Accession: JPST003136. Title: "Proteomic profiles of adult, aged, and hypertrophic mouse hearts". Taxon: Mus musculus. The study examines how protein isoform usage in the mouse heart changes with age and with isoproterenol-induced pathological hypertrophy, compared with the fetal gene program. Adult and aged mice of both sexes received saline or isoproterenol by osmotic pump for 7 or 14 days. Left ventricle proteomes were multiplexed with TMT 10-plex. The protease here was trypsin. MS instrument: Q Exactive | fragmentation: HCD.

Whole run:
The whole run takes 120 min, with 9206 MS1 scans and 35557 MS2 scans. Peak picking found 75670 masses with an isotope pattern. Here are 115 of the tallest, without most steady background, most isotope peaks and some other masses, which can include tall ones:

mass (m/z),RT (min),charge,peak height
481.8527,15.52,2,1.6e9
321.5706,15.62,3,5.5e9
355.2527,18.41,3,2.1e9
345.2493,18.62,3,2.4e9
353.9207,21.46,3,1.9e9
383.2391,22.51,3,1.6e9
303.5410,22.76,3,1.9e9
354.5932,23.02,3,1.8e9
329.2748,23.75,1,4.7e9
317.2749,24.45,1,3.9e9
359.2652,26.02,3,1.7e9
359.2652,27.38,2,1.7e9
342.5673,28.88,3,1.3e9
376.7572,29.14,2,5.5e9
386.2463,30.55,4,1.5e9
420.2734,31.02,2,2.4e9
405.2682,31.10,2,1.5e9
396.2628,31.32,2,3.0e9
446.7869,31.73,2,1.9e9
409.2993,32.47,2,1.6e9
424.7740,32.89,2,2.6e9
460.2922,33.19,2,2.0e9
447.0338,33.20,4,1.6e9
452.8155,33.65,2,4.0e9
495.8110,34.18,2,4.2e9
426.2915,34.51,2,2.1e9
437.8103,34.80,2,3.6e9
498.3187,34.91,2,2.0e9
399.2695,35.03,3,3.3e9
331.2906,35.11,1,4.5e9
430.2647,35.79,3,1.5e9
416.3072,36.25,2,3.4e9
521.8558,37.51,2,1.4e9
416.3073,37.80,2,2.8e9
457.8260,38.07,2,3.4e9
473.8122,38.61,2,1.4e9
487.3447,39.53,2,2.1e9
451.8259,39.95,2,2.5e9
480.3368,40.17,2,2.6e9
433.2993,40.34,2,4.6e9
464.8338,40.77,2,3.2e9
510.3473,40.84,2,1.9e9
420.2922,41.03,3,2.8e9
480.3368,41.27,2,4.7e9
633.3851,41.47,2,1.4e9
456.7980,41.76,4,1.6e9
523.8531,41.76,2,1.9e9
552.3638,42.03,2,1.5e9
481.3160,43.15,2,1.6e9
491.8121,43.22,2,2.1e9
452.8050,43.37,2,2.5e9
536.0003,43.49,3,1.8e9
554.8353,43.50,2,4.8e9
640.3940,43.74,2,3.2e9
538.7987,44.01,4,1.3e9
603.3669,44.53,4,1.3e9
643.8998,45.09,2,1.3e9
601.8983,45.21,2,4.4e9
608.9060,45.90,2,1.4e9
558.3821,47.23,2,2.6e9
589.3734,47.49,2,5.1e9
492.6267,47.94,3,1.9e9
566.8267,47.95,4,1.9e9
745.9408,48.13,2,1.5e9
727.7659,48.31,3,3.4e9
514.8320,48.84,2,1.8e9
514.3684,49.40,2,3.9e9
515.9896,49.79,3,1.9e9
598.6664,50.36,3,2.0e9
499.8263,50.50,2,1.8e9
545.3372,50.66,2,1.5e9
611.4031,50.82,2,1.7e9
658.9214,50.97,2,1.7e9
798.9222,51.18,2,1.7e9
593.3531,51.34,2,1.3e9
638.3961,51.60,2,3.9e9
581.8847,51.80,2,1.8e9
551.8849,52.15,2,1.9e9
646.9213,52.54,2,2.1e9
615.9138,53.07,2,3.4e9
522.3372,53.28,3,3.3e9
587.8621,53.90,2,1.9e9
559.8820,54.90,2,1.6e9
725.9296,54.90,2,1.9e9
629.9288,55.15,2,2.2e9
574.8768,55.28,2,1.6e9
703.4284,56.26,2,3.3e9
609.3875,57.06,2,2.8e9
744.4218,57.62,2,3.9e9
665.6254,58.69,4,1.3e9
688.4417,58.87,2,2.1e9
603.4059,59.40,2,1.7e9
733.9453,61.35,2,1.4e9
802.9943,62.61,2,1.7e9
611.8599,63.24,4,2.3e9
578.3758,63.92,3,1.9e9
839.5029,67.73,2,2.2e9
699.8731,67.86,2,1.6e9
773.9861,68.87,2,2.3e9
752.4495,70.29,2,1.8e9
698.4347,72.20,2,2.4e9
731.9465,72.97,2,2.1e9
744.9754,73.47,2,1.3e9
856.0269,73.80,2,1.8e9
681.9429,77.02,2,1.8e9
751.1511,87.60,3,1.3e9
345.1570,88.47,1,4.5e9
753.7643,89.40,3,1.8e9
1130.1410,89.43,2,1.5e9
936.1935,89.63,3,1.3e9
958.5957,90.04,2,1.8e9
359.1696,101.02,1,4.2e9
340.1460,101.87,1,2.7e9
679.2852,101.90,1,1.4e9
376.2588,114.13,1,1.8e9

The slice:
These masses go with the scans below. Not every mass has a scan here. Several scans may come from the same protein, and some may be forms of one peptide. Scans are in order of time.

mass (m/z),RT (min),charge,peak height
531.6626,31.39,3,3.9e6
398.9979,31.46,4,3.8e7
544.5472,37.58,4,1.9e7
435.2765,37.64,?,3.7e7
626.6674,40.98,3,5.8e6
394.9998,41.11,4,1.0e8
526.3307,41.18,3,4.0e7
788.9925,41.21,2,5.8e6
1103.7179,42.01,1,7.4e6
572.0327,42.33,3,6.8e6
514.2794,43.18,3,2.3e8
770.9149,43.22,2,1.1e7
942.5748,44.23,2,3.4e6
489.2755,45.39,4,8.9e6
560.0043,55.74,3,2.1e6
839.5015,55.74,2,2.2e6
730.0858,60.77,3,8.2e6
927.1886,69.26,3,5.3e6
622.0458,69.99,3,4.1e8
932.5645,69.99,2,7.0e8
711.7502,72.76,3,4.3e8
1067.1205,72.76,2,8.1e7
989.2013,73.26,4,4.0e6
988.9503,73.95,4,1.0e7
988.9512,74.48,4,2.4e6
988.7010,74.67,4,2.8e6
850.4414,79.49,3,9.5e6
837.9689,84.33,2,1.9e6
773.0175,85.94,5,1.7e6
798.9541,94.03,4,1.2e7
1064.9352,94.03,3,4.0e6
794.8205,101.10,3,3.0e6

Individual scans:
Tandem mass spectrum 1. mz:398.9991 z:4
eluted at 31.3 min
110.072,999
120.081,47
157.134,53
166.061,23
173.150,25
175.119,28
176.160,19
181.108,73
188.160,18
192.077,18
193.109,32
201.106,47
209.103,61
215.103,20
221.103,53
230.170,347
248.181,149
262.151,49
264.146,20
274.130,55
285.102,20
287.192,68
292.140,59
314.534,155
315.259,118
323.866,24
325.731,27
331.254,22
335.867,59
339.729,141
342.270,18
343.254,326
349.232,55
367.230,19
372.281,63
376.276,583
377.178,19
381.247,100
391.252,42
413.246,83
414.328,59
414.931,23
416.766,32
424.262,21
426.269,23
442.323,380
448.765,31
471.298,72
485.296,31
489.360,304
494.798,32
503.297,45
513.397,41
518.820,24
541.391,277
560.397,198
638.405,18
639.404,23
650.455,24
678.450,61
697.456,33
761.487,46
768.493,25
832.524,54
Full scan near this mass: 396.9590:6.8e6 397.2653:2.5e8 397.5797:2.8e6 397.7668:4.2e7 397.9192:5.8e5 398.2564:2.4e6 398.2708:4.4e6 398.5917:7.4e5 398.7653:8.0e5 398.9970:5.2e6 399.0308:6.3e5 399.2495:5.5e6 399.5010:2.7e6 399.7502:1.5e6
Peak annotations: immonium H at 110.072, y_1 at 376.276, b_2 at 442.323, cleaved tag at 230.170, b_1 at 343.254, y_2 at 489.360, b_3 at 541.391, y_3 at 560.397, b_4^2 at 339.729, a_1 at 315.259, b_5^2 at 413.246, internal-AH-CO at 181.108, internal-AH at 209.103, b_4 at 678.450, a_2 at 414.328, y_4^2 at 349.232, b_6-CH4SO at 832.524, b_5-CH4SO at 761.487, a_3 at 513.397, y_4 at 697.456, b_6^2 at 448.765, y_5 at 768.493, a_4 at 650.455, internal-HM[Oxidation] at 285.102
Matches: {"[TMT6plex]-IVVHM[Oxidation]AHALK[TMT6plex]": "99%"}
From: Acetyl-CoA acetyltransferase, mitochondrial (Acat1, Q8QZT1)

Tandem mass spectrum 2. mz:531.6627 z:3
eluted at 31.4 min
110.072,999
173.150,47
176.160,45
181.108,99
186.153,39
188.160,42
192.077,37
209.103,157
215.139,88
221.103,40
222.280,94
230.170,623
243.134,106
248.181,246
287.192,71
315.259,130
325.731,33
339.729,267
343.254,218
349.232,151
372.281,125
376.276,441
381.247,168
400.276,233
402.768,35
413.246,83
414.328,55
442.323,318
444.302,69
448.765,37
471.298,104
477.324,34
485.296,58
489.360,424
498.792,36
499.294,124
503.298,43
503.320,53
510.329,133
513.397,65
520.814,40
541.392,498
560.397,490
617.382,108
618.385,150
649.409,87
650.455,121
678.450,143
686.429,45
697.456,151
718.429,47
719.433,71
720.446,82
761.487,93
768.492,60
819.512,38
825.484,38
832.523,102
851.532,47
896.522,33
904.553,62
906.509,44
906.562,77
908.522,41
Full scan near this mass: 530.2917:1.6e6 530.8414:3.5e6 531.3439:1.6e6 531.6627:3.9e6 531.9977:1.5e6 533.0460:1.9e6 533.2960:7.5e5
The same neutral mass as scan 1, in a different charge state and at about the same time. Shared peaks include scan 1's b_5^2, b_6^2, y_1, y_2, y_3, y_4, y_4^2 and y_5.
Peak annotations: immonium H at 110.072, cleaved tag at 230.170, b_3 at 541.392, y_3 at 560.397, y_1 at 376.276, y_2 at 489.360, b_2 at 442.323, b_4^2 at 339.729, b_1 at 343.254, internal-AH at 209.103, y_4^2 at 349.232, y_4 at 697.456, b_4 at 678.450, precursor-CH4SO^3 at 510.329, a_1 at 315.259, a_4 at 650.455, b_6-CH4SO at 832.523, internal-AH-CO at 181.108, b_5-CH4SO at 761.487, b_5^2 at 413.246, a_3 at 513.397, y_5 at 768.492, a_2 at 414.328, y_6-CH4SO at 851.532, b_5 at 825.484, b_6^2 at 448.765, b_6 at 896.522
Matches: {"[TMT6plex]-IVVHM[Oxidation]AHALK[TMT6plex]": "99%"}
From: Acetyl-CoA acetyltransferase, mitochondrial (Acat1, Q8QZT1)

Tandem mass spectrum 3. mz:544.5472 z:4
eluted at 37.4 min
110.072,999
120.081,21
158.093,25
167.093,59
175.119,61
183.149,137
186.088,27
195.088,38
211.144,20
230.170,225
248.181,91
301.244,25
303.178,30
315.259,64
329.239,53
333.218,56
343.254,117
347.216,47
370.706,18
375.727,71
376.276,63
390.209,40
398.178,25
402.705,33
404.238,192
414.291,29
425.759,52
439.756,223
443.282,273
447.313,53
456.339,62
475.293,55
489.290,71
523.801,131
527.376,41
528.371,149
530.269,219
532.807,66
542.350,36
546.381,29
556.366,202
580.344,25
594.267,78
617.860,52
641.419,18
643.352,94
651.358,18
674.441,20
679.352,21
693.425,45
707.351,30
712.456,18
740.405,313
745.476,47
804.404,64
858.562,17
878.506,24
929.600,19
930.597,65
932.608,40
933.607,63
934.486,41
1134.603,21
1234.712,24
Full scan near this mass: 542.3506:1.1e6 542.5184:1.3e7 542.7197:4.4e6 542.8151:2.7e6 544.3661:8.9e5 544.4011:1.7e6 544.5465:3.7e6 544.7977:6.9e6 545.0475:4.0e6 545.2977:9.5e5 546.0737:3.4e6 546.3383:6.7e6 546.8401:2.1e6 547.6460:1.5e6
Peak annotations: immonium H at 110.072, y_8-CH4SO at 740.405, b_2 at 443.282, cleaved tag at 230.170, b_7^2 at 439.756, y_6-CH4SO at 530.269, b_3 at 556.366, b_6^2 at 404.238, a_3 at 528.371, internal-PI-CO at 183.149, b_9-H2O^2 at 523.801, y_7-CH4SO at 643.352, y_6 at 594.267, b_5^2 at 375.727, b_8^2 at 489.290, b_9^2 at 532.807, y_8 at 804.404, y_1 at 175.119, internal-HG-CO at 167.093, b_1 at 329.239, b_11^2 at 617.860, b_4^2 at 347.216, b_4 at 693.425, y_10-CH4SO at 934.486, y_4 at 390.209, internal-HG at 195.088, y_8^2 at 402.705, y_3 at 303.178, y_7 at 707.351, internal-GGA at 186.088, y_1-NH3 at 158.093, a_1 at 301.244, b_10-H2O^2 at 580.344, b_7 at 878.506, b_11 at 1234.712, y_12-CH4SO at 1134.603, internal-PI at 211.144, y_8-CH4SO^2 at 370.706
Matches: {"[TMT6plex]-VNIHGGAVSLGHPIGM[Oxidation]SGAR": "99%"}
From: Acetyl-CoA acetyltransferase, mitochondrial (Acat1, Q8QZT1)

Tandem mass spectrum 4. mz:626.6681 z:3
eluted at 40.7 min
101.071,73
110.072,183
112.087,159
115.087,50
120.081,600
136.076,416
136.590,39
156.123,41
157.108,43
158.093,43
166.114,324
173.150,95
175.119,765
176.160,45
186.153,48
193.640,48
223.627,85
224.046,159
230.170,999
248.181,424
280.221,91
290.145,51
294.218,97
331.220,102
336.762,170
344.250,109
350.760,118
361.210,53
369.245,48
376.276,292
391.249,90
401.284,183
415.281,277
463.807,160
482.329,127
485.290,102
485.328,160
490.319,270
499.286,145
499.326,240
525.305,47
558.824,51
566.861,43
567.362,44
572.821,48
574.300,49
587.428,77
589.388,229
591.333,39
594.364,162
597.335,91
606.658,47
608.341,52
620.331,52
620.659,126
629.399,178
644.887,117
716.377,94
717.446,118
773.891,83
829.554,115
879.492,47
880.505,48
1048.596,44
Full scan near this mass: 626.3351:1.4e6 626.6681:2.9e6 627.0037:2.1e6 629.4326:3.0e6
Peak annotations: cleaved tag at 230.170, y_1 at 175.119, immonium F at 120.081, immonium Y at 136.076, y_2^2 at 166.114, b_3-NH3 at 629.399, immonium R-NH3 at 112.087, b_6^2 at 499.286, b_2-NH3 at 482.329, precursor-NH3^3 at 620.659, y_2 at 331.220, b_10^2 at 716.377, y_3^2 at 223.627, b_11^2 at 773.891, precursor-H2O^3 at 620.331, b_8^2 at 608.341, b_7^2 at 572.821, b_1^2 at 193.640, b_5-NH3 at 879.492, y_1-NH3 at 158.093, y_1-H2O at 157.108
Matches: {"[TMT6plex]-RLFYSTFATDDRR isolated at M+1": "99%"}
From: Enoyl-CoA hydratase, mitochondrial (Echs1, Q8BH95)

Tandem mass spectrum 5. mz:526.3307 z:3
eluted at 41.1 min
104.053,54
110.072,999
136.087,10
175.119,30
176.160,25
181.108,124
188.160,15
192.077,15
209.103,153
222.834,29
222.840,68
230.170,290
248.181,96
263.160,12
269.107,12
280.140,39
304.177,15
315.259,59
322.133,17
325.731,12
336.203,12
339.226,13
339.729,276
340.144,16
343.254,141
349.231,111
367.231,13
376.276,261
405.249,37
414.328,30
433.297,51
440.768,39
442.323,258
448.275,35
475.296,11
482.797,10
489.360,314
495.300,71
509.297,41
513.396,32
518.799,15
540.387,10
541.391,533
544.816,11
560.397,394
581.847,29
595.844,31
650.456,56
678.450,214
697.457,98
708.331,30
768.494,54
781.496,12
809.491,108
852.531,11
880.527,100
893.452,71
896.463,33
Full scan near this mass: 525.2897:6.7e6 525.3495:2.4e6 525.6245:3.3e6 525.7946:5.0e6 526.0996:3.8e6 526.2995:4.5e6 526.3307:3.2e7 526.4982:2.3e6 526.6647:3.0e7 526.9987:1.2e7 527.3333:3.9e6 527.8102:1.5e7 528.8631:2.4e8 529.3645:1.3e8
Compared with scan 2, the neutral mass is about 16.00 Da lighter. Shared peaks include scan 2's b_4, b_4^2, y_1, y_2, y_3, y_4, y_4^2 and y_5. Shifted by that mass, divided by the ion's charge: that scan's b_5 to 809.491, b_5^2 to 405.249, b_6 to 880.527, b_6^2 to 440.768.
Peak annotations: immonium H at 110.072, b_3 at 541.391, y_3 at 560.397, y_2 at 489.360, cleaved tag at 230.170, b_4^2 at 339.729, y_1 at 376.276, b_2 at 442.323, b_4 at 678.450, internal-AH at 209.103, b_1 at 343.254, internal-AH-CO at 181.108, y_4^2 at 349.231, b_5 at 809.491, b_6 at 880.527, y_4 at 697.457, a_1 at 315.259, a_4 at 650.456, y_5 at 768.494, immonium M at 104.053, b_7^2 at 509.297, b_6^2 at 440.768, internal-AHA at 280.140, b_5^2 at 405.249, a_3 at 513.396, a_2 at 414.328, internal-HMA at 340.144, y_7^2 at 518.799, internal-HM at 269.107, a_5 at 781.496, internal-VVH at 336.203, b_8^2 at 544.816, a_6 at 852.531
Matches: {"[TMT6plex]-IVVHMAHALK[TMT6plex]": "99%"}
From: Acetyl-CoA acetyltransferase, mitochondrial (Acat1, Q8QZT1)

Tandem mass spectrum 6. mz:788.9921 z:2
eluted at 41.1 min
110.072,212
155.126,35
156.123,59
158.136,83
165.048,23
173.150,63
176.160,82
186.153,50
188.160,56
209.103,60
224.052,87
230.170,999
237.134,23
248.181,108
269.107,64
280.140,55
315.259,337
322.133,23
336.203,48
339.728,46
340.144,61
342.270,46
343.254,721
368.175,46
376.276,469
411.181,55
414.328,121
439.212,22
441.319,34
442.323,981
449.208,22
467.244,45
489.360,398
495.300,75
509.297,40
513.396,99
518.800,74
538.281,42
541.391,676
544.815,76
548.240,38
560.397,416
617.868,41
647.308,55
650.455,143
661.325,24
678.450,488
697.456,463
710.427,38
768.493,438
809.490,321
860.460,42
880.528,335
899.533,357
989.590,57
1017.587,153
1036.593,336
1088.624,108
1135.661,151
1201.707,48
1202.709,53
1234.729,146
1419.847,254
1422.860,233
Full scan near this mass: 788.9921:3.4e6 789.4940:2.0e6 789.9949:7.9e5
Same neutral mass as scan 5, at another charge and at about the same time. The peaks in common include that scan's b_7^2, b_8^2, y_1, y_2, y_3, y_4, y_5 and y_7^2.
Peak annotations: cleaved tag at 230.170, b_2 at 442.323, b_1 at 343.254, b_3 at 541.391, b_4 at 678.450, y_1 at 376.276, y_4 at 697.456, y_5 at 768.493, y_3 at 560.397, y_2 at 489.360, y_6 at 899.533, a_1 at 315.259, y_7 at 1036.593, b_6 at 880.528, b_5 at 809.490, immonium H at 110.072, b_7 at 1017.587, y_8 at 1135.661, y_9 at 1234.729, a_4 at 650.455, a_2 at 414.328, b_8 at 1088.624, a_3 at 513.396, b_8^2 at 544.815, y_7^2 at 518.800, internal-HM at 269.107, internal-HMA at 340.144, internal-AH at 209.103, a_7 at 989.590, internal-MAHA at 411.181, internal-AHA at 280.140, b_9 iso1 at 1202.709, internal-VVH at 336.203, b_9 at 1201.707, internal-VHM at 368.175, internal-VVHM at 467.244, y_9^2 at 617.868, b_7^2 at 509.297, internal-VH at 237.134, internal-VHMA at 439.212
Matches: {"[TMT6plex]-IVVHMAHALK[TMT6plex]": "99%"}
From: Acetyl-CoA acetyltransferase, mitochondrial (Acat1, Q8QZT1)

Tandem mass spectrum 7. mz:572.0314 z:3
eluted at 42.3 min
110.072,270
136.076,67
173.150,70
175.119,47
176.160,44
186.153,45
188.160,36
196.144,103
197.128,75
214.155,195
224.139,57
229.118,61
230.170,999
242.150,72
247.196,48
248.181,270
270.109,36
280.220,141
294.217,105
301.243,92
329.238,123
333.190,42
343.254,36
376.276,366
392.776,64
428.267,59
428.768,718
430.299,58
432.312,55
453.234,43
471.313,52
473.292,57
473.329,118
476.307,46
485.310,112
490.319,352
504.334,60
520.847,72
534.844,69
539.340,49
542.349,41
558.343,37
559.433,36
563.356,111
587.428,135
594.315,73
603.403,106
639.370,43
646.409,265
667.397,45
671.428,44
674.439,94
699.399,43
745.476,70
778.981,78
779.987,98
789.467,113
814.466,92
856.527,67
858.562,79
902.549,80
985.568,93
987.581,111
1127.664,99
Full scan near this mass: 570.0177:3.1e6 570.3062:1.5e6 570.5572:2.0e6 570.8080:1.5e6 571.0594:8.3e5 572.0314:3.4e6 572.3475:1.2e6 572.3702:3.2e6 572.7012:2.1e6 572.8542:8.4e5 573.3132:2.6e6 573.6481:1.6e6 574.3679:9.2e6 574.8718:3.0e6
Peak annotations: cleaved tag at 230.170, b_4^2 at 428.768, y_1 at 376.276, y_2 at 490.319, y_4 at 646.409, b_1 at 587.428, b_5^2 at 485.310, b_7^2 at 563.356, b_1^2 at 294.217, y_9 at 1127.664, y_6 at 858.562, y_5 at 745.476, b_6^2 at 534.844, b_4 at 856.527, y_2-NH3 at 473.292, b_5-H2O^2 at 476.307, a_1 at 559.433, internal-PGD at 270.109
Matches: {"[TMT6plex]-K[TMT6plex]PGDLVGVNK[TMT6plex]": "99%"}
From: 26S proteasome regulatory subunit 6A (Psmc3, O88685)

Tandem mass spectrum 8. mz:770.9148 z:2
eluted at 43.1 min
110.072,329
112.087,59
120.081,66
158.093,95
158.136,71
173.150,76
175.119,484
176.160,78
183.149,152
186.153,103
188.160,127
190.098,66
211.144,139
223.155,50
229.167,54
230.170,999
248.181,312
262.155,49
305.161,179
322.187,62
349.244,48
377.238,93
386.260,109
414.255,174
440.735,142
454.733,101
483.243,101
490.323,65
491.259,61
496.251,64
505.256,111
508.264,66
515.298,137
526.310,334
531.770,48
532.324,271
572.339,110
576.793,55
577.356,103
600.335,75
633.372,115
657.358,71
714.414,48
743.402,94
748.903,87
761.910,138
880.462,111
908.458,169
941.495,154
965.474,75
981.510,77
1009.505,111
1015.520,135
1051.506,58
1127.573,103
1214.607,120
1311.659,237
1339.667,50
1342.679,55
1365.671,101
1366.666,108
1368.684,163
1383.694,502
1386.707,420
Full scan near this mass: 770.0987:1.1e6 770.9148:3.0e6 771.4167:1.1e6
Peak annotations: cleaved tag at 230.170, y_1 at 175.119, y_4 at 526.310, immonium H at 110.072, precursor-H2O^2 at 761.910, b_6 at 1015.520, b_3 at 577.356, y_1-NH3 at 158.093, b_1 at 377.238, immonium F at 120.081, b_6^2 at 508.264, b_2 at 490.323, immonium R-NH3 at 112.087, y_8 at 1051.506, b_7^2 at 576.793, a_1 at 349.244, b_4 at 714.414
Matches: {"[TMT6plex]-FLSHWDHITR": "90%"}
From: Enoyl-CoA hydratase, mitochondrial (Echs1, Q8BH95)

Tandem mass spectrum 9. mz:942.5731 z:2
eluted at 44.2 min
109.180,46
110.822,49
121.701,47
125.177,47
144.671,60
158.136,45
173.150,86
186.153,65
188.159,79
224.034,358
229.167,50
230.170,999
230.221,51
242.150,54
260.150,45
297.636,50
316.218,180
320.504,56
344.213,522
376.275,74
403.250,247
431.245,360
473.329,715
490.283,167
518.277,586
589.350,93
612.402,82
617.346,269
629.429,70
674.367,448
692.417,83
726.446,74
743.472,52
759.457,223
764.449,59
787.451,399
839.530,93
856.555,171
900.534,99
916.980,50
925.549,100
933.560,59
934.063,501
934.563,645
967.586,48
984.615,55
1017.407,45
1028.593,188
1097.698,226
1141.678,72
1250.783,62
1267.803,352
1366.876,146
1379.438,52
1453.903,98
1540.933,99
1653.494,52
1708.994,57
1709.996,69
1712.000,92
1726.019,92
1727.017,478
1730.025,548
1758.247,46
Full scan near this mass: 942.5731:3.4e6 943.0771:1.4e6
Peak annotations: cleaved tag at 230.170, y_2 at 473.329, precursor-NH3^2 iso1 at 934.563, b_3 at 518.277, b_1 at 344.213, precursor-NH3^2 at 934.063, b_5 at 674.367, b_6 at 787.451, b_2 at 431.245, y_9 at 1267.803, b_4 at 617.346, a_2 at 403.250, y_7 at 1097.698, a_6 at 759.457, b_8 at 1028.593, a_1 at 316.218, y_5 at 856.555, a_3 at 490.283, y_10 at 1366.876, b_7 at 900.534, y_12 at 1540.933, y_11 at 1453.903, y_5-NH3 at 839.530, a_4 at 589.350, y_3-NH3 at 612.402, y_4-NH3 at 726.446, y_1 at 376.275, b_9 at 1141.678, y_3 at 629.429, y_9-NH3 at 1250.783, y_6 at 984.615, internal-IQ at 242.150, y_4 at 743.472, y_6-NH3 at 967.586
Matches: {"[TMT6plex]-NSSVGLIQLNRPK[TMT6plex]": "99%"}
From: Enoyl-CoA hydratase, mitochondrial (Echs1, Q8BH95)

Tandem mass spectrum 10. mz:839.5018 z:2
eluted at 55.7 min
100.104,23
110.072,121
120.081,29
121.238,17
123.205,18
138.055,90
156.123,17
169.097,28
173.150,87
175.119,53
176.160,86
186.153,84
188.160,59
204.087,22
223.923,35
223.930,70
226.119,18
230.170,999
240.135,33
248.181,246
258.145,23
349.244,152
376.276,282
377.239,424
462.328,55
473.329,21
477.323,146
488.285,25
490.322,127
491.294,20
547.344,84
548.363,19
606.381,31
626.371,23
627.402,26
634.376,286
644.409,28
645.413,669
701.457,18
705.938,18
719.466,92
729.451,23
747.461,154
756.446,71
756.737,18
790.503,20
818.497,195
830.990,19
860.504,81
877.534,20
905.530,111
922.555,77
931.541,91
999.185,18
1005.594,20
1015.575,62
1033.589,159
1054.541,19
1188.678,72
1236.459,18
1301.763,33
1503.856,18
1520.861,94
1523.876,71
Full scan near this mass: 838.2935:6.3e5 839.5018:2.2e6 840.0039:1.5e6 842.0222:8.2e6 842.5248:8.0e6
Peak annotations: cleaved tag at 230.170, y_4 at 645.413, b_1 at 377.239, b_4 at 634.376, y_1 at 376.276, b_6 at 818.497, b_8 at 1033.589, b_5 at 747.461, a_1 at 349.244, y_2 at 477.323, b_2 at 490.322, b_7 at 905.530, a_5 at 719.466, y_7 at 931.541, b_3 at 547.344, y_6 at 860.504, y_10 at 1188.678, y_5-NH3 at 756.446, b_8-H2O at 1015.575, a_2 at 462.328, internal-LGS-H2O at 240.135, y_11 at 1301.763, a_4 at 606.381, immonium F at 120.081, internal-PA at 169.097, y_4-H2O at 627.402, b_5-H2O at 729.451, internal-LGS at 258.145, a_6 at 790.503, a_8 at 1005.594, a_7 at 877.534, y_3 at 548.363, precursor-NH3^2 at 830.990, internal-QP at 226.119
Matches: {"[TMT6plex]-FLGSLASQPATK[TMT6plex]": "99%"}
From: Acetyl-CoA acetyltransferase, mitochondrial (Acat1, Q8QZT1)

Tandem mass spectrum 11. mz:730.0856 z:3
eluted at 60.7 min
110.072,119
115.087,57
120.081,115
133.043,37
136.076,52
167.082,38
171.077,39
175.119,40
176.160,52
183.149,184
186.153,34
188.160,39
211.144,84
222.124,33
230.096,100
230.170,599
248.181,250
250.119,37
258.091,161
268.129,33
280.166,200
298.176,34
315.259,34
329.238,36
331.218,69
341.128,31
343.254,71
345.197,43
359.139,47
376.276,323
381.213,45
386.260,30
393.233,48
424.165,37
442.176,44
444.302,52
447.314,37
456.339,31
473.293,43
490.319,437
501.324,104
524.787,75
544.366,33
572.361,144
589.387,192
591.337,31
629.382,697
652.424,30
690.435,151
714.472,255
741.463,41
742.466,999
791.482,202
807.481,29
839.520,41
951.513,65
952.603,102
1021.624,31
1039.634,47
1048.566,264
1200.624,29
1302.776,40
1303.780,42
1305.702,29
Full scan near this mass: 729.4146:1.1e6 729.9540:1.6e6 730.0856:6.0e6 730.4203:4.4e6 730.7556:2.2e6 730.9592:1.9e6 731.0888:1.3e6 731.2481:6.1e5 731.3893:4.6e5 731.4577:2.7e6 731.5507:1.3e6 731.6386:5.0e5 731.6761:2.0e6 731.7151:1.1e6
Peak annotations: b_6 at 742.466, b_5 at 629.382, cleaved tag at 230.170, y_2 at 490.319, y_1 at 376.276, y_7 at 1048.566, a_6 at 714.472, y_5 at 791.482, internal-PIS-H2O at 280.166, y_3 at 589.387, internal-LP-CO at 183.149, internal-PC[Carbamidomethyl] at 258.091, y_4 at 690.435, b_4 at 572.361, b_3 at 501.324, b_8 at 952.603, internal-PC[Carbamidomethyl]-CO at 230.096, internal-LP at 211.144, y_7^2 at 524.787, b_1 at 331.218, y_6 at 951.513, b_2 at 444.302, b_9 at 1039.634, internal-TPC[Carbamidomethyl] at 359.139, y_2-NH3 at 473.293, b_7 at 839.520, immonium C(cam) at 133.043, internal-PIS at 298.176, a_4 at 544.366, internal-TPC[Carbamidomethyl]-H2O at 341.128, b_9-H2O at 1021.624
Matches: {"[TMT6plex]-TLGAGLPISTPC[Carbamidomethyl]TTVNK[TMT6plex]": "99%"}
From: Acetyl-CoA acetyltransferase, mitochondrial (Acat1, Q8QZT1)

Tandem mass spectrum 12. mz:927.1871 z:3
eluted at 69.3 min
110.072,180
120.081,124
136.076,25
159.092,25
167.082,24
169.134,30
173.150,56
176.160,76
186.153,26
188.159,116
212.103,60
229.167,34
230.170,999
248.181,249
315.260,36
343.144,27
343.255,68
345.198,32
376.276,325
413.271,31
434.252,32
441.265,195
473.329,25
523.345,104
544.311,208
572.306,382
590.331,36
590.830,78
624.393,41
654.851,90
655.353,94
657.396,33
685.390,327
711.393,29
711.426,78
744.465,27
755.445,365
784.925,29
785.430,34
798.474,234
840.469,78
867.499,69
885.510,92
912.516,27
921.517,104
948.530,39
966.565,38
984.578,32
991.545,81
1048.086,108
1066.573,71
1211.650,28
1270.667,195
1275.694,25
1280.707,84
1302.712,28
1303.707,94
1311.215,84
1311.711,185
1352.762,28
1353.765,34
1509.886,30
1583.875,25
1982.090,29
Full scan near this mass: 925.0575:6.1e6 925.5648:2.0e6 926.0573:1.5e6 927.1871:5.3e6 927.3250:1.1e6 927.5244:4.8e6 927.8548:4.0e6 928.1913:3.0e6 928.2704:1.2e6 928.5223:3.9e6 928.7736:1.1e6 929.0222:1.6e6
Peak annotations: cleaved tag at 230.170, b_3 at 572.306, y_11^2 at 755.445, b_4 at 685.390, y_1 at 376.276, b_5 at 798.474, a_3 at 544.311, b_2 at 441.265, b_10 at 1270.667, immonium F at 120.081, y_17^2 at 1048.086, precursor-NH3^3 at 921.517, y_2 at 523.345, b_6 at 885.510, y_9-NH3 at 1280.707, y_16^2 at 991.545, y_5 at 840.469, y_4 at 711.426, y_7-NH3 at 1066.573, b_6-H2O at 867.499, y_3 at 624.393, b_7-H2O at 966.565, y_8-NH3^2 at 590.331, a_4 at 657.396, b_7 at 984.578, a_2 at 413.271, y_11 at 1509.886, y_16 at 1982.090, b_13 at 1583.875
Matches: {"[TMT6plex]-PNMIISVNGDLVTIRSESTFK[TMT6plex]": "99%"}
From: Fatty acid-binding protein, adipocyte (Fabp4, P04117)

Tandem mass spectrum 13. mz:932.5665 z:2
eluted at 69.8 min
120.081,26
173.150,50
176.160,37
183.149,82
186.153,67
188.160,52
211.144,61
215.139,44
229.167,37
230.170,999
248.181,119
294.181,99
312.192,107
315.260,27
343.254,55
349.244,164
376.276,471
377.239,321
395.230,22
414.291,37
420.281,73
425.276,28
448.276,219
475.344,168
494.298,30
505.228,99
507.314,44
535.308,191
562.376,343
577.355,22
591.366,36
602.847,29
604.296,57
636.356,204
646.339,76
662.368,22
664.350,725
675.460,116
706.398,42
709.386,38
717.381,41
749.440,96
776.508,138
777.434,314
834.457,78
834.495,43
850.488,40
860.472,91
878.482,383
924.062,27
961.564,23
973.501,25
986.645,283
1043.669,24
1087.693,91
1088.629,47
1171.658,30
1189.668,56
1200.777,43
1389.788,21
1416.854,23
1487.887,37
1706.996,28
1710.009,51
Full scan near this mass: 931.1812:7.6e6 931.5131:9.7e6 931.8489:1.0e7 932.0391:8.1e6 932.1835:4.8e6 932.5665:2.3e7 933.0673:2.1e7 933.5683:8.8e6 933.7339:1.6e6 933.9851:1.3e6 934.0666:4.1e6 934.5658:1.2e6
Peak annotations: cleaved tag at 230.170, b_4 at 664.350, y_1 at 376.276, b_6 at 878.482, y_3 at 562.376, b_1 at 377.239, b_5 at 777.434, y_7 at 986.645, b_2 at 448.276, a_4 at 636.356, b_3 at 535.308, y_2 at 475.344, a_1 at 349.244, y_5 at 776.508, y_4 at 675.460, internal-ITP at 312.192, internal-ITP-H2O at 294.181, a_5 at 749.440, b_6-H2O at 860.472, y_8 at 1087.693, internal-PI-CO at 183.149, b_4-H2O at 646.339, a_2 at 420.281, internal-PI at 211.144, b_9 at 1189.668, b_8 at 1088.629, internal-IT at 215.139, a_3 at 507.314, y_9 at 1200.777, a_6 at 850.488, y_12 at 1487.887, b_9-H2O at 1171.658, internal-ITPI at 425.276, immonium F at 120.081, y_11 at 1416.854, b_11 at 1389.788
Matches: {"[TMT6plex]-FASEITPITISVK[TMT6plex]": "99%"}
From: Acetyl-CoA acetyltransferase, mitochondrial (Acat1, Q8QZT1)

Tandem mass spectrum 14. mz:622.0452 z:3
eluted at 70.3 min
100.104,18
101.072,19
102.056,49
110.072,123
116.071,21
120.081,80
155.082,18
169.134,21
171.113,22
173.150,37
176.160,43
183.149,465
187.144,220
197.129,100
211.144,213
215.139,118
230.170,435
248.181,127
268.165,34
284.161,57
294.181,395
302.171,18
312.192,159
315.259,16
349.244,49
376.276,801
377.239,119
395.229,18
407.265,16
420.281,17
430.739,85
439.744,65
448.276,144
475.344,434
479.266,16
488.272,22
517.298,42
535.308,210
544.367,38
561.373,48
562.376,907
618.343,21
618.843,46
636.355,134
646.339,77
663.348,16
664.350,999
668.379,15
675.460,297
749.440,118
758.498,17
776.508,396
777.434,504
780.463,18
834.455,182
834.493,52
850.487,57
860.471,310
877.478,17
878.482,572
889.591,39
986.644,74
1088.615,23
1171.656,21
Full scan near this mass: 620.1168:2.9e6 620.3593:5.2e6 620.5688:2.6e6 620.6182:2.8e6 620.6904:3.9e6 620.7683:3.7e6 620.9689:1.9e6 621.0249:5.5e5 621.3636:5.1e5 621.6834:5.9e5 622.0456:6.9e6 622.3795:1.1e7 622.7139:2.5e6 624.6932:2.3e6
The same neutral mass as scan 13, in a different charge state. Shared peaks include scan 13's b_6, b_8, y_1, y_2, y_3, y_4, y_5 and y_7.
Peak annotations: b_4 at 664.350, y_3 at 562.376, y_1 at 376.276, b_6 at 878.482, b_5 at 777.434, internal-PI-CO at 183.149, cleaved tag at 230.170, y_2 at 475.344, y_5 at 776.508, internal-ITP-H2O at 294.181, b_6-H2O at 860.471, y_4 at 675.460, internal-IT-CO at 187.144, internal-PI at 211.144, b_3 at 535.308, internal-ITP at 312.192, b_2 at 448.276, a_4 at 636.355, b_1 at 377.239, internal-IT at 215.139, a_5 at 749.440, internal-IT-H2O at 197.129, immonium F at 120.081, b_4-H2O at 646.339, y_7 at 986.644, internal-TIS-H2O at 284.161, a_6 at 850.487, immonium E at 102.056, a_1 at 349.244, b_3-H2O at 517.298, y_6 at 889.591, y_3-H2O at 544.367, b_8 at 1088.615, b_9-H2O at 1171.656, internal-TIS at 302.171, y_5-H2O at 758.498, a_2 at 420.281
Matches: {"[TMT6plex]-FASEITPITISVK[TMT6plex]": "99%"}
From: Acetyl-CoA acetyltransferase, mitochondrial (Acat1, Q8QZT1)

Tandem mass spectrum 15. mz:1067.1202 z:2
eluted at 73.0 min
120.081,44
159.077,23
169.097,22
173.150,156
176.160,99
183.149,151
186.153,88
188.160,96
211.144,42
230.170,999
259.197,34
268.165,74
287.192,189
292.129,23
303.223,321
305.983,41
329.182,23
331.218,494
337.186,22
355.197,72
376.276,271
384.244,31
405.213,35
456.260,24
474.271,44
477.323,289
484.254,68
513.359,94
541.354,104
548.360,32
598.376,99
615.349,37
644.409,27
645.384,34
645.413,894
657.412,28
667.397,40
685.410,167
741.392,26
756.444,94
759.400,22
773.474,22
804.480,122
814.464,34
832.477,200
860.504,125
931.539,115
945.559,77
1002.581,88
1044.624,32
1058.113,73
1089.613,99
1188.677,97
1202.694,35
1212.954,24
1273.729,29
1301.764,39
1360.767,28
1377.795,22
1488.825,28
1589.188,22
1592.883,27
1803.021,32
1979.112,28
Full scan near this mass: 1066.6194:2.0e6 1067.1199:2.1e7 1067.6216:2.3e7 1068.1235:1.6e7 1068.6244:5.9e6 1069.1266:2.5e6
Against scan 10, the neutral mass is about 455.24 Da heavier. Shared peaks include that scan's y_1, y_2, y_3, y_4, y_6, y_7, y_10 and y_11. Moved by the same mass: that scan's b_1 to 832.477 (b_6 here), b_2 to 945.559 (b_7 here), b_3 to 1002.581 (b_8 here), b_4 to 1089.613 (b_9 here), b_5 to 1202.694 (b_10 here).
Peak annotations: cleaved tag at 230.170, y_4 at 645.413, b_1 at 331.218, a_1 at 303.223, y_2 at 477.323, y_1 at 376.276, b_6 at 832.477, b_5 at 685.410, internal-PI-CO at 183.149, y_6 at 860.504, a_6 at 804.480, y_7 at 931.539, b_3 at 541.354, b_9 at 1089.613, b_4 at 598.376, y_10 at 1188.677, y_5-NH3 at 756.444, a_3 at 513.359, b_8 at 1002.581, b_7 at 945.559, internal-PIG at 268.165, precursor-H2O^2 at 1058.113, internal-PIGS at 355.197, immonium F at 120.081, internal-PI at 211.144, b_5-H2O at 667.397, y_11 at 1301.764, internal-PIGSFL at 615.349, b_10 at 1202.694, internal-IGSF at 405.213, b_6-H2O at 814.464, y_3 at 548.360, y_8 at 1044.624, y_16 at 1803.021, b_11 at 1273.729, b_12 at 1360.767, b_13 at 1488.825, a_5 at 657.412, y_14 at 1592.883, internal-AS at 159.077, internal-GSF at 292.129, internal-GSLA at 329.182, internal-PA at 169.097, y_5 at 773.474
Matches: {"[TMT6plex]-TPIGSFLGSLASQPATK[TMT6plex]": "99%"}
From: Acetyl-CoA acetyltransferase, mitochondrial (Acat1, Q8QZT1)

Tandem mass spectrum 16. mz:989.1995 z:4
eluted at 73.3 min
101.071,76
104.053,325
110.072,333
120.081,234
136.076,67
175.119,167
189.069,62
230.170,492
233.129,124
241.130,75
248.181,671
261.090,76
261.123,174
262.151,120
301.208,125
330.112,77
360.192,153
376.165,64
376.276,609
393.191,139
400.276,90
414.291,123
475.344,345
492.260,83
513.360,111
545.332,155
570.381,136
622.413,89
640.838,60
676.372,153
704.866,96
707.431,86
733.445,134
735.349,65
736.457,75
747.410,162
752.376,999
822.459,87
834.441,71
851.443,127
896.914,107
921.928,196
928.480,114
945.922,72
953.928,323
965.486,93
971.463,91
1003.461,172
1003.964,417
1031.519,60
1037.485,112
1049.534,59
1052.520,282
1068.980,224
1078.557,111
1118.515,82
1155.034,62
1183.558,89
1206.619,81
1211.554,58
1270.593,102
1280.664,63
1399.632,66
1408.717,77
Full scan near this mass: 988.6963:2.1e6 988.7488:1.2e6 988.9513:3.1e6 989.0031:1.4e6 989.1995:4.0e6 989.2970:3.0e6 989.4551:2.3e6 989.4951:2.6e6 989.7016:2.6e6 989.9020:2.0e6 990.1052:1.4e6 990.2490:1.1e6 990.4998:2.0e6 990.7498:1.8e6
Peak annotations: y_6 at 752.376, cleaved tag at 230.170, b_16^2 iso1 at 1003.964, immonium H at 110.072, immonium M at 104.053, b_15^2 at 953.928, y_9 at 1052.520, b_17^2 at 1068.980, internal-PY at 261.123, b_16^2 at 1003.461, y_1 at 175.119, b_5 at 747.410, b_3 at 545.332, internal-VPY at 360.192, b_4 at 676.372, y_3 at 393.191, y_7 at 851.443, b_1 at 301.208, internal-PY-CO at 233.129, b_2 at 414.291, y_2 at 262.151, y_11 at 1270.593, y_8 at 965.486, y_10 at 1183.558, y_4 at 492.260, b_18^2 at 1118.515, immonium Q at 101.071, internal-ME at 261.090, b_6 at 834.441, immonium Y at 136.076, y_12 at 1399.632, y_6-NH3 at 735.349, y_3-NH3 at 376.165, internal-GM at 189.069, b_8-H2O at 1031.519, b_8 at 1049.534
Matches: {"[TMT6plex]-AIMMASQSLM[Oxidation]C[Carbamidomethyl]GHQDVMVAGGMESMSNVPYVMSR isolated at M+3": "90%", "[TMT6plex]-AIMMASQSLMC[Carbamidomethyl]GHQDVM[Oxidation]VAGGMESMSNVPYVMSR isolated at M+3": "5%"}
The fragments leave the site open.
From: Acetyl-CoA acetyltransferase, mitochondrial (Acat1, Q8QZT1)

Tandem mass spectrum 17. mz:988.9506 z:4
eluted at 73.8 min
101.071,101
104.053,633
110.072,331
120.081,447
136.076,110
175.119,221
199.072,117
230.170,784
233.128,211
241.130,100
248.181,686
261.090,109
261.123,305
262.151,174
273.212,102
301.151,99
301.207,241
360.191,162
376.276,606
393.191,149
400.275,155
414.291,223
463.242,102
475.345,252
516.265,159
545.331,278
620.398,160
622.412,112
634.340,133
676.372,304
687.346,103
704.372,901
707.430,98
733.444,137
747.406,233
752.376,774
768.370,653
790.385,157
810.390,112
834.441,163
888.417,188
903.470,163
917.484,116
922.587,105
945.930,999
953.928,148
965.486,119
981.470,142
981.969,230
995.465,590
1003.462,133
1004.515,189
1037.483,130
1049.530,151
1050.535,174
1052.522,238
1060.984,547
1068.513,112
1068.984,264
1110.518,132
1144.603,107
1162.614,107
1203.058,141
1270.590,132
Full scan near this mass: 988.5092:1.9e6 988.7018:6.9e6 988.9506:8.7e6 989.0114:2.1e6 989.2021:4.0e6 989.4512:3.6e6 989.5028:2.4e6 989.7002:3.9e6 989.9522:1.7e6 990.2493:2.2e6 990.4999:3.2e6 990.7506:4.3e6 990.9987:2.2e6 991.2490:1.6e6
Peak annotations: b_15^2 at 945.930, cleaved tag at 230.170, y_6 at 752.376, immonium M at 104.053, b_16^2 at 995.465, b_17^2 at 1060.984, immonium H at 110.072, internal-PY at 261.123, b_4 at 676.372, b_3 at 545.331, b_1 at 301.207, y_9 at 1052.522, b_5 at 747.406, b_2 at 414.291, y_1 at 175.119, internal-PY-CO at 233.128, b_14^2 at 888.417, y_2 at 262.151, b_8 iso1 at 1050.535, b_6 at 834.441, internal-VPY at 360.191, b_8 at 1049.530, y_3 at 393.191, b_21^2 at 1203.058, b_18^2 at 1110.518, y_11 at 1270.590, y_8 at 965.486, immonium Y at 136.076, b_9 at 1162.614, b_9-H2O at 1144.603, a_1 at 273.212, immonium Q at 101.071, internal-SNV at 301.151
Matches: {"[TMT6plex]-AIMMASQSLMC[Carbamidomethyl]GHQDVMVAGGM[Oxidation]ESMSNVPYVMSR isolated at M+2": "90%", "[TMT6plex]-AIMMASQSLMC[Carbamidomethyl]GHQDVMVAGGMESM[Oxidation]SNVPYVMSR isolated at M+2": "5%"}
The fragments leave the site open.
From: Acetyl-CoA acetyltransferase, mitochondrial (Acat1, Q8QZT1)

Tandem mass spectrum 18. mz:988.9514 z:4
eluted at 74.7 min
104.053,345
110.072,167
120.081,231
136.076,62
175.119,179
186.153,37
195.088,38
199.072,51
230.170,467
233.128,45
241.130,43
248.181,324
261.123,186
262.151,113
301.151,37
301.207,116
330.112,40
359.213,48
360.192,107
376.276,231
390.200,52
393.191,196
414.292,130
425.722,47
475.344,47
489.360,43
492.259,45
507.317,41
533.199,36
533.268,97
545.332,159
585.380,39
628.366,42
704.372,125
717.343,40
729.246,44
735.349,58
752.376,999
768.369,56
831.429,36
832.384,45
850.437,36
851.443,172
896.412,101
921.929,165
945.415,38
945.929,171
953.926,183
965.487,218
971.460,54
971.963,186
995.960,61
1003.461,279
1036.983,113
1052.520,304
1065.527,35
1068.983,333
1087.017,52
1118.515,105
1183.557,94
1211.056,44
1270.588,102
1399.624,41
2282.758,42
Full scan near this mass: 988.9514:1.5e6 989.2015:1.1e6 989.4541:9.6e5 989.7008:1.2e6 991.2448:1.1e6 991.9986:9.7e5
Peak annotations: y_6 at 752.376, cleaved tag at 230.170, immonium M at 104.053, b_17^2 at 1068.983, y_9 at 1052.520, b_16^2 at 1003.461, y_8 at 965.487, y_3 at 393.191, internal-PY at 261.123, b_15^2 at 953.926, y_1 at 175.119, y_7 at 851.443, immonium H at 110.072, b_3 at 545.332, b_2 at 414.292, b_1 at 301.207, y_2 at 262.151, internal-VPY at 360.192, b_18^2 at 1118.515, y_11 at 1270.588, b_14^2 at 896.412, y_10 at 1183.557, immonium Y at 136.076, y_6-NH3 at 735.349, y_4 at 492.259, b_13^2 at 832.384, internal-PY-CO at 233.128, b_21^2 at 1211.056, b_4-CH4SO at 628.366, y_12 at 1399.624, internal-GH at 195.088, b_15-NH3^2 at 945.415, internal-SNV at 301.151, b_6 at 850.437, b_8 at 1065.527
Matches: {"[TMT6plex]-AIMM[Oxidation]ASQSLMC[Carbamidomethyl]GHQDVMVAGGMESMSNVPYVMSR isolated at M+2": "98%"}
From: Acetyl-CoA acetyltransferase, mitochondrial (Acat1, Q8QZT1)

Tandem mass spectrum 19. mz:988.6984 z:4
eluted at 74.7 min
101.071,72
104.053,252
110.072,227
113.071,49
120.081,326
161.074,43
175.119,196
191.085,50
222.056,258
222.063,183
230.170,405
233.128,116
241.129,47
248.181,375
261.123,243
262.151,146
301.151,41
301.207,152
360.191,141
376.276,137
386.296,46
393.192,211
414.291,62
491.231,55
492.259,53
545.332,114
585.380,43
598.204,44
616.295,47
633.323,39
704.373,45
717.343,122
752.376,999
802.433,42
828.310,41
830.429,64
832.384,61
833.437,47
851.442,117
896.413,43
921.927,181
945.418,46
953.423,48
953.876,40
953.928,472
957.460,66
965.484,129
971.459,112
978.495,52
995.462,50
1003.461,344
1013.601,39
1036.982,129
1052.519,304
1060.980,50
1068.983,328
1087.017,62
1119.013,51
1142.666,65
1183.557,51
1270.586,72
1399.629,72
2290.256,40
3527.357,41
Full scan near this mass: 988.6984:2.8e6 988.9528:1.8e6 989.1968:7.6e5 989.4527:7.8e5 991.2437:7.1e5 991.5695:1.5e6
Peak annotations: y_6 at 752.376, b_15^2 at 953.928, cleaved tag at 230.170, b_16^2 at 1003.461, b_17^2 at 1068.983, y_9 at 1052.519, immonium M at 104.053, internal-PY at 261.123, immonium H at 110.072, y_3 at 393.192, y_1 at 175.119, b_1 at 301.207, y_2 at 262.151, internal-VPY at 360.191, y_8 at 965.484, y_7 at 851.442, internal-PY-CO at 233.128, b_3 at 545.332, y_11 at 1270.586, immonium Q at 101.071, y_12 at 1399.629, b_2 at 414.291, b_13^2 at 832.384, internal-PYVM at 491.231, y_4 at 492.259, b_7 at 978.495, y_10 at 1183.557, y_7-H2O at 833.437, b_15-NH3^2 at 945.418, a_2 at 386.296, b_14^2 at 896.413, internal-SNV at 301.151
Matches: {"[TMT6plex]-AIMM[Oxidation]ASQSLMC[Carbamidomethyl]GHQDVMVAGGMESMSNVPYVMSR isolated at M+1": "95%"}
From: Acetyl-CoA acetyltransferase, mitochondrial (Acat1, Q8QZT1)

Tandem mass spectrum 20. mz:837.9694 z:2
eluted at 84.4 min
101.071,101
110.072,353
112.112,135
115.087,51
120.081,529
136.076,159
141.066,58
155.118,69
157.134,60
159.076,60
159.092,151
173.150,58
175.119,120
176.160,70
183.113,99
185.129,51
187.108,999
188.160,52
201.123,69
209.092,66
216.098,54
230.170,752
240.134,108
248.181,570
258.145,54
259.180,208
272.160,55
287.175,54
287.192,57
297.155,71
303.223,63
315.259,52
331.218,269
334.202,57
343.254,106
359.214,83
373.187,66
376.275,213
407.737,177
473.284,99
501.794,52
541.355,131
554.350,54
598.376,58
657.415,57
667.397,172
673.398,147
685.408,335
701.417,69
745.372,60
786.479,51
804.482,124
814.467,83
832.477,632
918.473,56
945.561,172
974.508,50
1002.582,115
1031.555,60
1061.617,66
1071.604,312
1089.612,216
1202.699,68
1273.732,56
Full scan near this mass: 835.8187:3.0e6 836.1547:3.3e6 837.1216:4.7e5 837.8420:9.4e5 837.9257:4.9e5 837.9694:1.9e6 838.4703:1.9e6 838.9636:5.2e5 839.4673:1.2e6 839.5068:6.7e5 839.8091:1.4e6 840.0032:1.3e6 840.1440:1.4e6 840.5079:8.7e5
Against scan 15, the neutral mass is about 458.30 Da lighter. The peaks in common include scan 15's b_4, b_5, b_6, b_7, b_8, b_9, b_10 and b_11. Moved by the same mass: that scan's y_4 to 187.108 (y_2 here).
Peak annotations: y_2 at 187.108, cleaved tag at 230.170, b_6 at 832.477, immonium F at 120.081, b_5 at 685.408, b_9-H2O at 1071.604, b_1 at 331.218, b_9 at 1089.612, b_5-H2O at 667.397, b_7 at 945.561, b_3 at 541.355, a_6 at 804.482, b_8 at 1002.582, internal-IGS-H2O at 240.134, immonium Q at 101.071, internal-SL-H2O at 183.113, b_6-H2O at 814.467, y_3-H2O at 297.155, internal-SL at 201.123, b_10 at 1202.699, a_9 at 1061.617, a_1 at 303.223, internal-LA-CO at 157.134, internal-AS at 159.076, b_4 at 598.376, internal-AS-H2O at 141.066, a_5 at 657.415, b_11 at 1273.732, internal-SLA at 272.160, internal-IGS at 258.145, internal-SQ at 216.098, internal-LA at 185.129
Matches: {"[TMT6plex]-TPIGSFLGSLASQPA": "99%"}
From: Acetyl-CoA acetyltransferase, mitochondrial (Acat1, Q8QZT1)

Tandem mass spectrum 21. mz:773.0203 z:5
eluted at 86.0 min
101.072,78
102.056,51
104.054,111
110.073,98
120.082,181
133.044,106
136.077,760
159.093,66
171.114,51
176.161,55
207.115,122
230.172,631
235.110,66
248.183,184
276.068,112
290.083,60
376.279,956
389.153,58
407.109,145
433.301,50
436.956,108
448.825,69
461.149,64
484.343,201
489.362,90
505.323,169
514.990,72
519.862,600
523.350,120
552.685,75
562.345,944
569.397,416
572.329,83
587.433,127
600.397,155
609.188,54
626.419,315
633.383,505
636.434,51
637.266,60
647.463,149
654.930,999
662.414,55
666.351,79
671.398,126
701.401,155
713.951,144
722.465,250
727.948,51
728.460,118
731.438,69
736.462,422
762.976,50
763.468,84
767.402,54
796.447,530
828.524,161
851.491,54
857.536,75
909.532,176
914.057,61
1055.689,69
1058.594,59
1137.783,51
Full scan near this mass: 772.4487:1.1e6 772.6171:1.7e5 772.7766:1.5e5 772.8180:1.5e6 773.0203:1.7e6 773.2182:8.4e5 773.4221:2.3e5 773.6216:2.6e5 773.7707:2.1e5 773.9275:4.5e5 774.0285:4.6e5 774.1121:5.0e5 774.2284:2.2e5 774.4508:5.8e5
Peak annotations: b_9^2 at 654.930, y_1 at 376.279, y_3 at 562.345, immonium Y at 136.077, cleaved tag at 230.172, b_6^2 at 519.862, y_5 at 796.447, y_4 at 633.383, b_10^2 at 736.462, b_7^2 at 569.397, b_8^2 at 626.419, b_5^2 at 484.343, y_6 at 909.532, y_2 at 505.323, b_12^2 at 828.524, internal-MC[Carbamidomethyl]D at 407.109, b_1 at 587.433, internal-YA-CO at 207.115, internal-C[Carbamidomethyl]D at 276.068, immonium M at 104.054, immonium C(cam) at 133.044, b_11-NH3^2 at 763.468, b_4^2 at 448.825, internal-YA at 235.110, b_15^2 at 914.057, internal-C[Carbamidomethyl]E at 290.083, b_17^2 at 1058.594, internal-C[Carbamidomethyl]DI at 389.153, b_7 at 1137.783, immonium E at 102.056, b_10-NH3^2 at 727.948, internal-AV at 171.114, b_11-H2O^2 at 762.976
Matches: {"[TMT6plex]-K[TMT6plex]PVIAAVNGYALGGGC[Carbamidomethyl]ELAMMC[Carbamidomethyl]DIIYAGEK[TMT6plex] isolated at M+2": "90%"}
From: Enoyl-CoA hydratase, mitochondrial (Echs1, Q8BH95)

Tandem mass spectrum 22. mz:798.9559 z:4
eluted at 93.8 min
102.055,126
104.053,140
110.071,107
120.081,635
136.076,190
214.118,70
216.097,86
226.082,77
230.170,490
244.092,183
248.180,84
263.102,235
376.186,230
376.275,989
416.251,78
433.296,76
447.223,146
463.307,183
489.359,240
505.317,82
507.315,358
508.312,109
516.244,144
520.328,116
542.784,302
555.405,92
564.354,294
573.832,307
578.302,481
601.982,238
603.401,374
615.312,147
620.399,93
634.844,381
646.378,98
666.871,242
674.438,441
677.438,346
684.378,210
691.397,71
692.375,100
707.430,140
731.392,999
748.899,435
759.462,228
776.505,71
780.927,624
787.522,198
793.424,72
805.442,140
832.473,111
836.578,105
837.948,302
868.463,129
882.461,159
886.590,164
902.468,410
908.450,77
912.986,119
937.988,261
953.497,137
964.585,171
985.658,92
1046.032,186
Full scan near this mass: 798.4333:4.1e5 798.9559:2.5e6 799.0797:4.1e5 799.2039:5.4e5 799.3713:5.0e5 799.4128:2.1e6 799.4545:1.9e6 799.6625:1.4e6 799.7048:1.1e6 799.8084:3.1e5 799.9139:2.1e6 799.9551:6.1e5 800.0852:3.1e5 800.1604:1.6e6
Peak annotations: b_8^2 at 731.392, y_1 at 376.275, immonium F at 120.081, b_9^2 at 780.927, cleaved tag at 230.170, y_4 at 674.438, b_11^2 at 902.468, y_3 at 603.401, b_6^2 at 573.832, b_10^2 at 837.948, b_12^2 at 937.988, b_7^2 at 666.871, y_2 at 489.359, y_5 at 787.522, b_14-H2O^2 at 1046.032, internal-NE at 244.092, y_6 at 886.590, immonium M at 104.053, immonium E at 102.055, b_5^2 at 508.312, y_7 at 985.658, internal-NE-CO at 216.097, b_3^2 at 416.251, internal-NE-H2O at 226.082, internal-VN at 214.118
Matches: {"[TMT6plex]-K[TMT6plex]EDIAMWEVNEAFSVVVLANIK[TMT6plex]": "99%"}
From: Acetyl-CoA acetyltransferase, mitochondrial (Acat1, Q8QZT1)

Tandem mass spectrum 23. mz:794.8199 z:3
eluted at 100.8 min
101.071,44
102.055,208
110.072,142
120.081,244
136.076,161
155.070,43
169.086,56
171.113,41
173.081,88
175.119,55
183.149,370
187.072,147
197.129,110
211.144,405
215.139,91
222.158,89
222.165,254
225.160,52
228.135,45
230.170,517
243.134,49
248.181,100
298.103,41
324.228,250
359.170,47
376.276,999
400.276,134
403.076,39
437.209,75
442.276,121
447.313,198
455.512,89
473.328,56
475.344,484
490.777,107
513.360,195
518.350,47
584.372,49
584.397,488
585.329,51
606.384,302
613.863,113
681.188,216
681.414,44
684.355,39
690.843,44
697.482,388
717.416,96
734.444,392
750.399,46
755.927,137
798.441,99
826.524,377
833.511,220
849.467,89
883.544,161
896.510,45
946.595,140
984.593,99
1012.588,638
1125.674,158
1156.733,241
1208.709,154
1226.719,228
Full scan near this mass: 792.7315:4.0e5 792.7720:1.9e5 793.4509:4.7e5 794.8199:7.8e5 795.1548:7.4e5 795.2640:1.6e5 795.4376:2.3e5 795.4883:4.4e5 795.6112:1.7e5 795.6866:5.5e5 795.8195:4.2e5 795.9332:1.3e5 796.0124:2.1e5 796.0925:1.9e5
Peak annotations: y_1 at 376.276, b_8 at 1012.588, cleaved tag at 230.170, b_4 at 584.397, y_2 at 475.344, internal-PI at 211.144, y_4 at 734.444, b_5 at 697.482, b_6 at 826.524, internal-PI-CO at 183.149, y_3 at 606.384, internal-PIL at 324.228, y_8 at 1156.733, b_10 at 1226.719, y_5 at 833.511, immonium E at 102.055, b_3 at 513.360, b_7 at 883.544, b_9 at 1125.674, b_10-H2O at 1208.709, internal-EG at 187.072, y_6 at 946.595, b_2 at 400.276, internal-LT-H2O at 197.129, a_8 at 984.593, y_4-NH3 at 717.416, internal-LT at 215.139, internal-LE at 243.134, internal-VQ at 228.135, immonium Q at 101.071
Matches: {"[TMT6plex]-GLLALEGELTPILVQMVK[TMT6plex]": "99%"}
From: Inositol hexakisphosphate and diphosphoinositol-pentakisphosphate kinase 2 (Ppip5k2, Q6ZQB6) (or a close relative)

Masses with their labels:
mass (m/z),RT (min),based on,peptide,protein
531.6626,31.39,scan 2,[TMT6plex]-IVVHM[Oxidation]AHALK[TMT6plex],Acat1
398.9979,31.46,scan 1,[TMT6plex]-IVVHM[Oxidation]AHALK[TMT6plex],Acat1
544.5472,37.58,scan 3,[TMT6plex]-VNIHGGAVSLGHPIGM[Oxidation]SGAR,Acat1
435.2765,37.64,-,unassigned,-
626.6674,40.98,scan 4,[TMT6plex]-RLFYSTFATDDRR isolated at M+1,Echs1
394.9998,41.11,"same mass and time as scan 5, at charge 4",[TMT6plex]-IVVHMAHALK[TMT6plex],Acat1
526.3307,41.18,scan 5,[TMT6plex]-IVVHMAHALK[TMT6plex],Acat1
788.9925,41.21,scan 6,[TMT6plex]-IVVHMAHALK[TMT6plex],Acat1
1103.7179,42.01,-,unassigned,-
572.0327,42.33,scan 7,[TMT6plex]-K[TMT6plex]PGDLVGVNK[TMT6plex],Psmc3
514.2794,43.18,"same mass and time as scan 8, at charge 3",[TMT6plex]-FLSHWDHITR,Echs1
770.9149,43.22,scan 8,[TMT6plex]-FLSHWDHITR,Echs1
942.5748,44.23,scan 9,[TMT6plex]-NSSVGLIQLNRPK[TMT6plex],Echs1
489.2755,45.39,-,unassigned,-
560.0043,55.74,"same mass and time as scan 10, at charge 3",[TMT6plex]-FLGSLASQPATK[TMT6plex],Acat1
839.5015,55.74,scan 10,[TMT6plex]-FLGSLASQPATK[TMT6plex],Acat1
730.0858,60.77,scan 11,[TMT6plex]-TLGAGLPISTPC[Carbamidomethyl]TTVNK[TMT6plex],Acat1
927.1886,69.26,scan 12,[TMT6plex]-PNMIISVNGDLVTIRSESTFK[TMT6plex],Fabp4
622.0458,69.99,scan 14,[TMT6plex]-FASEITPITISVK[TMT6plex],Acat1
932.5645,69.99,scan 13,[TMT6plex]-FASEITPITISVK[TMT6plex],Acat1
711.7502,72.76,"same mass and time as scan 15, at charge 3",[TMT6plex]-TPIGSFLGSLASQPATK[TMT6plex],Acat1
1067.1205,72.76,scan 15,[TMT6plex]-TPIGSFLGSLASQPATK[TMT6plex],Acat1
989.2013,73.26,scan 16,[TMT6plex]-AIMMASQSLM[Oxidation]C[Carbamidomethyl]GHQDVMVAGGMESMSNVPYVMSR isolated at M+3 (site uncertain),Acat1
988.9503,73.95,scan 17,[TMT6plex]-AIMMASQSLMC[Carbamidomethyl]GHQDVMVAGGM[Oxidation]ESMSNVPYVMSR isolated at M+2 (site uncertain),Acat1
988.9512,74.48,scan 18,[TMT6plex]-AIMM[Oxidation]ASQSLMC[Carbamidomethyl]GHQDVMVAGGMESMSNVPYVMSR isolated at M+2,Acat1
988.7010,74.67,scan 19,[TMT6plex]-AIMM[Oxidation]ASQSLMC[Carbamidomethyl]GHQDVMVAGGMESMSNVPYVMSR isolated at M+1,Acat1
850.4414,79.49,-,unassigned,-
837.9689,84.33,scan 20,[TMT6plex]-TPIGSFLGSLASQPA,Acat1
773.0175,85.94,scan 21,[TMT6plex]-K[TMT6plex]PVIAAVNGYALGGGC[Carbamidomethyl]ELAMMC[Carbamidomethyl]DIIYAGEK[TMT6plex] isolated at M+2,Echs1
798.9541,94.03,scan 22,[TMT6plex]-K[TMT6plex]EDIAMWEVNEAFSVVVLANIK[TMT6plex],Acat1
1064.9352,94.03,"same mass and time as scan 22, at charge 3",[TMT6plex]-K[TMT6plex]EDIAMWEVNEAFSVVVLANIK[TMT6plex],Acat1
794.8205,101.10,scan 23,[TMT6plex]-GLLALEGELTPILVQMVK[TMT6plex],Ppip5k2 (or a close relative)

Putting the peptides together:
- Scans 1, 2, 3, 5, 6, 10, 11, 13, 14, 15, 16, 17, 18, 19, 20 and 22: 9 peptides of Acetyl-CoA acetyltransferase, mitochondrial (Acat1, Q8QZT1). These scans cover residues 47-63, 105-121, 129-162, 228-240, 341-362 and 371-400 of its 424 residues.
- Scans 4, 8, 9 and 21: 4 peptides of Enoyl-CoA hydratase, mitochondrial (Echs1, Q8BH95). These scans cover residues 44-56, 116-125, 128-157 and 261-273 of its 290 residues.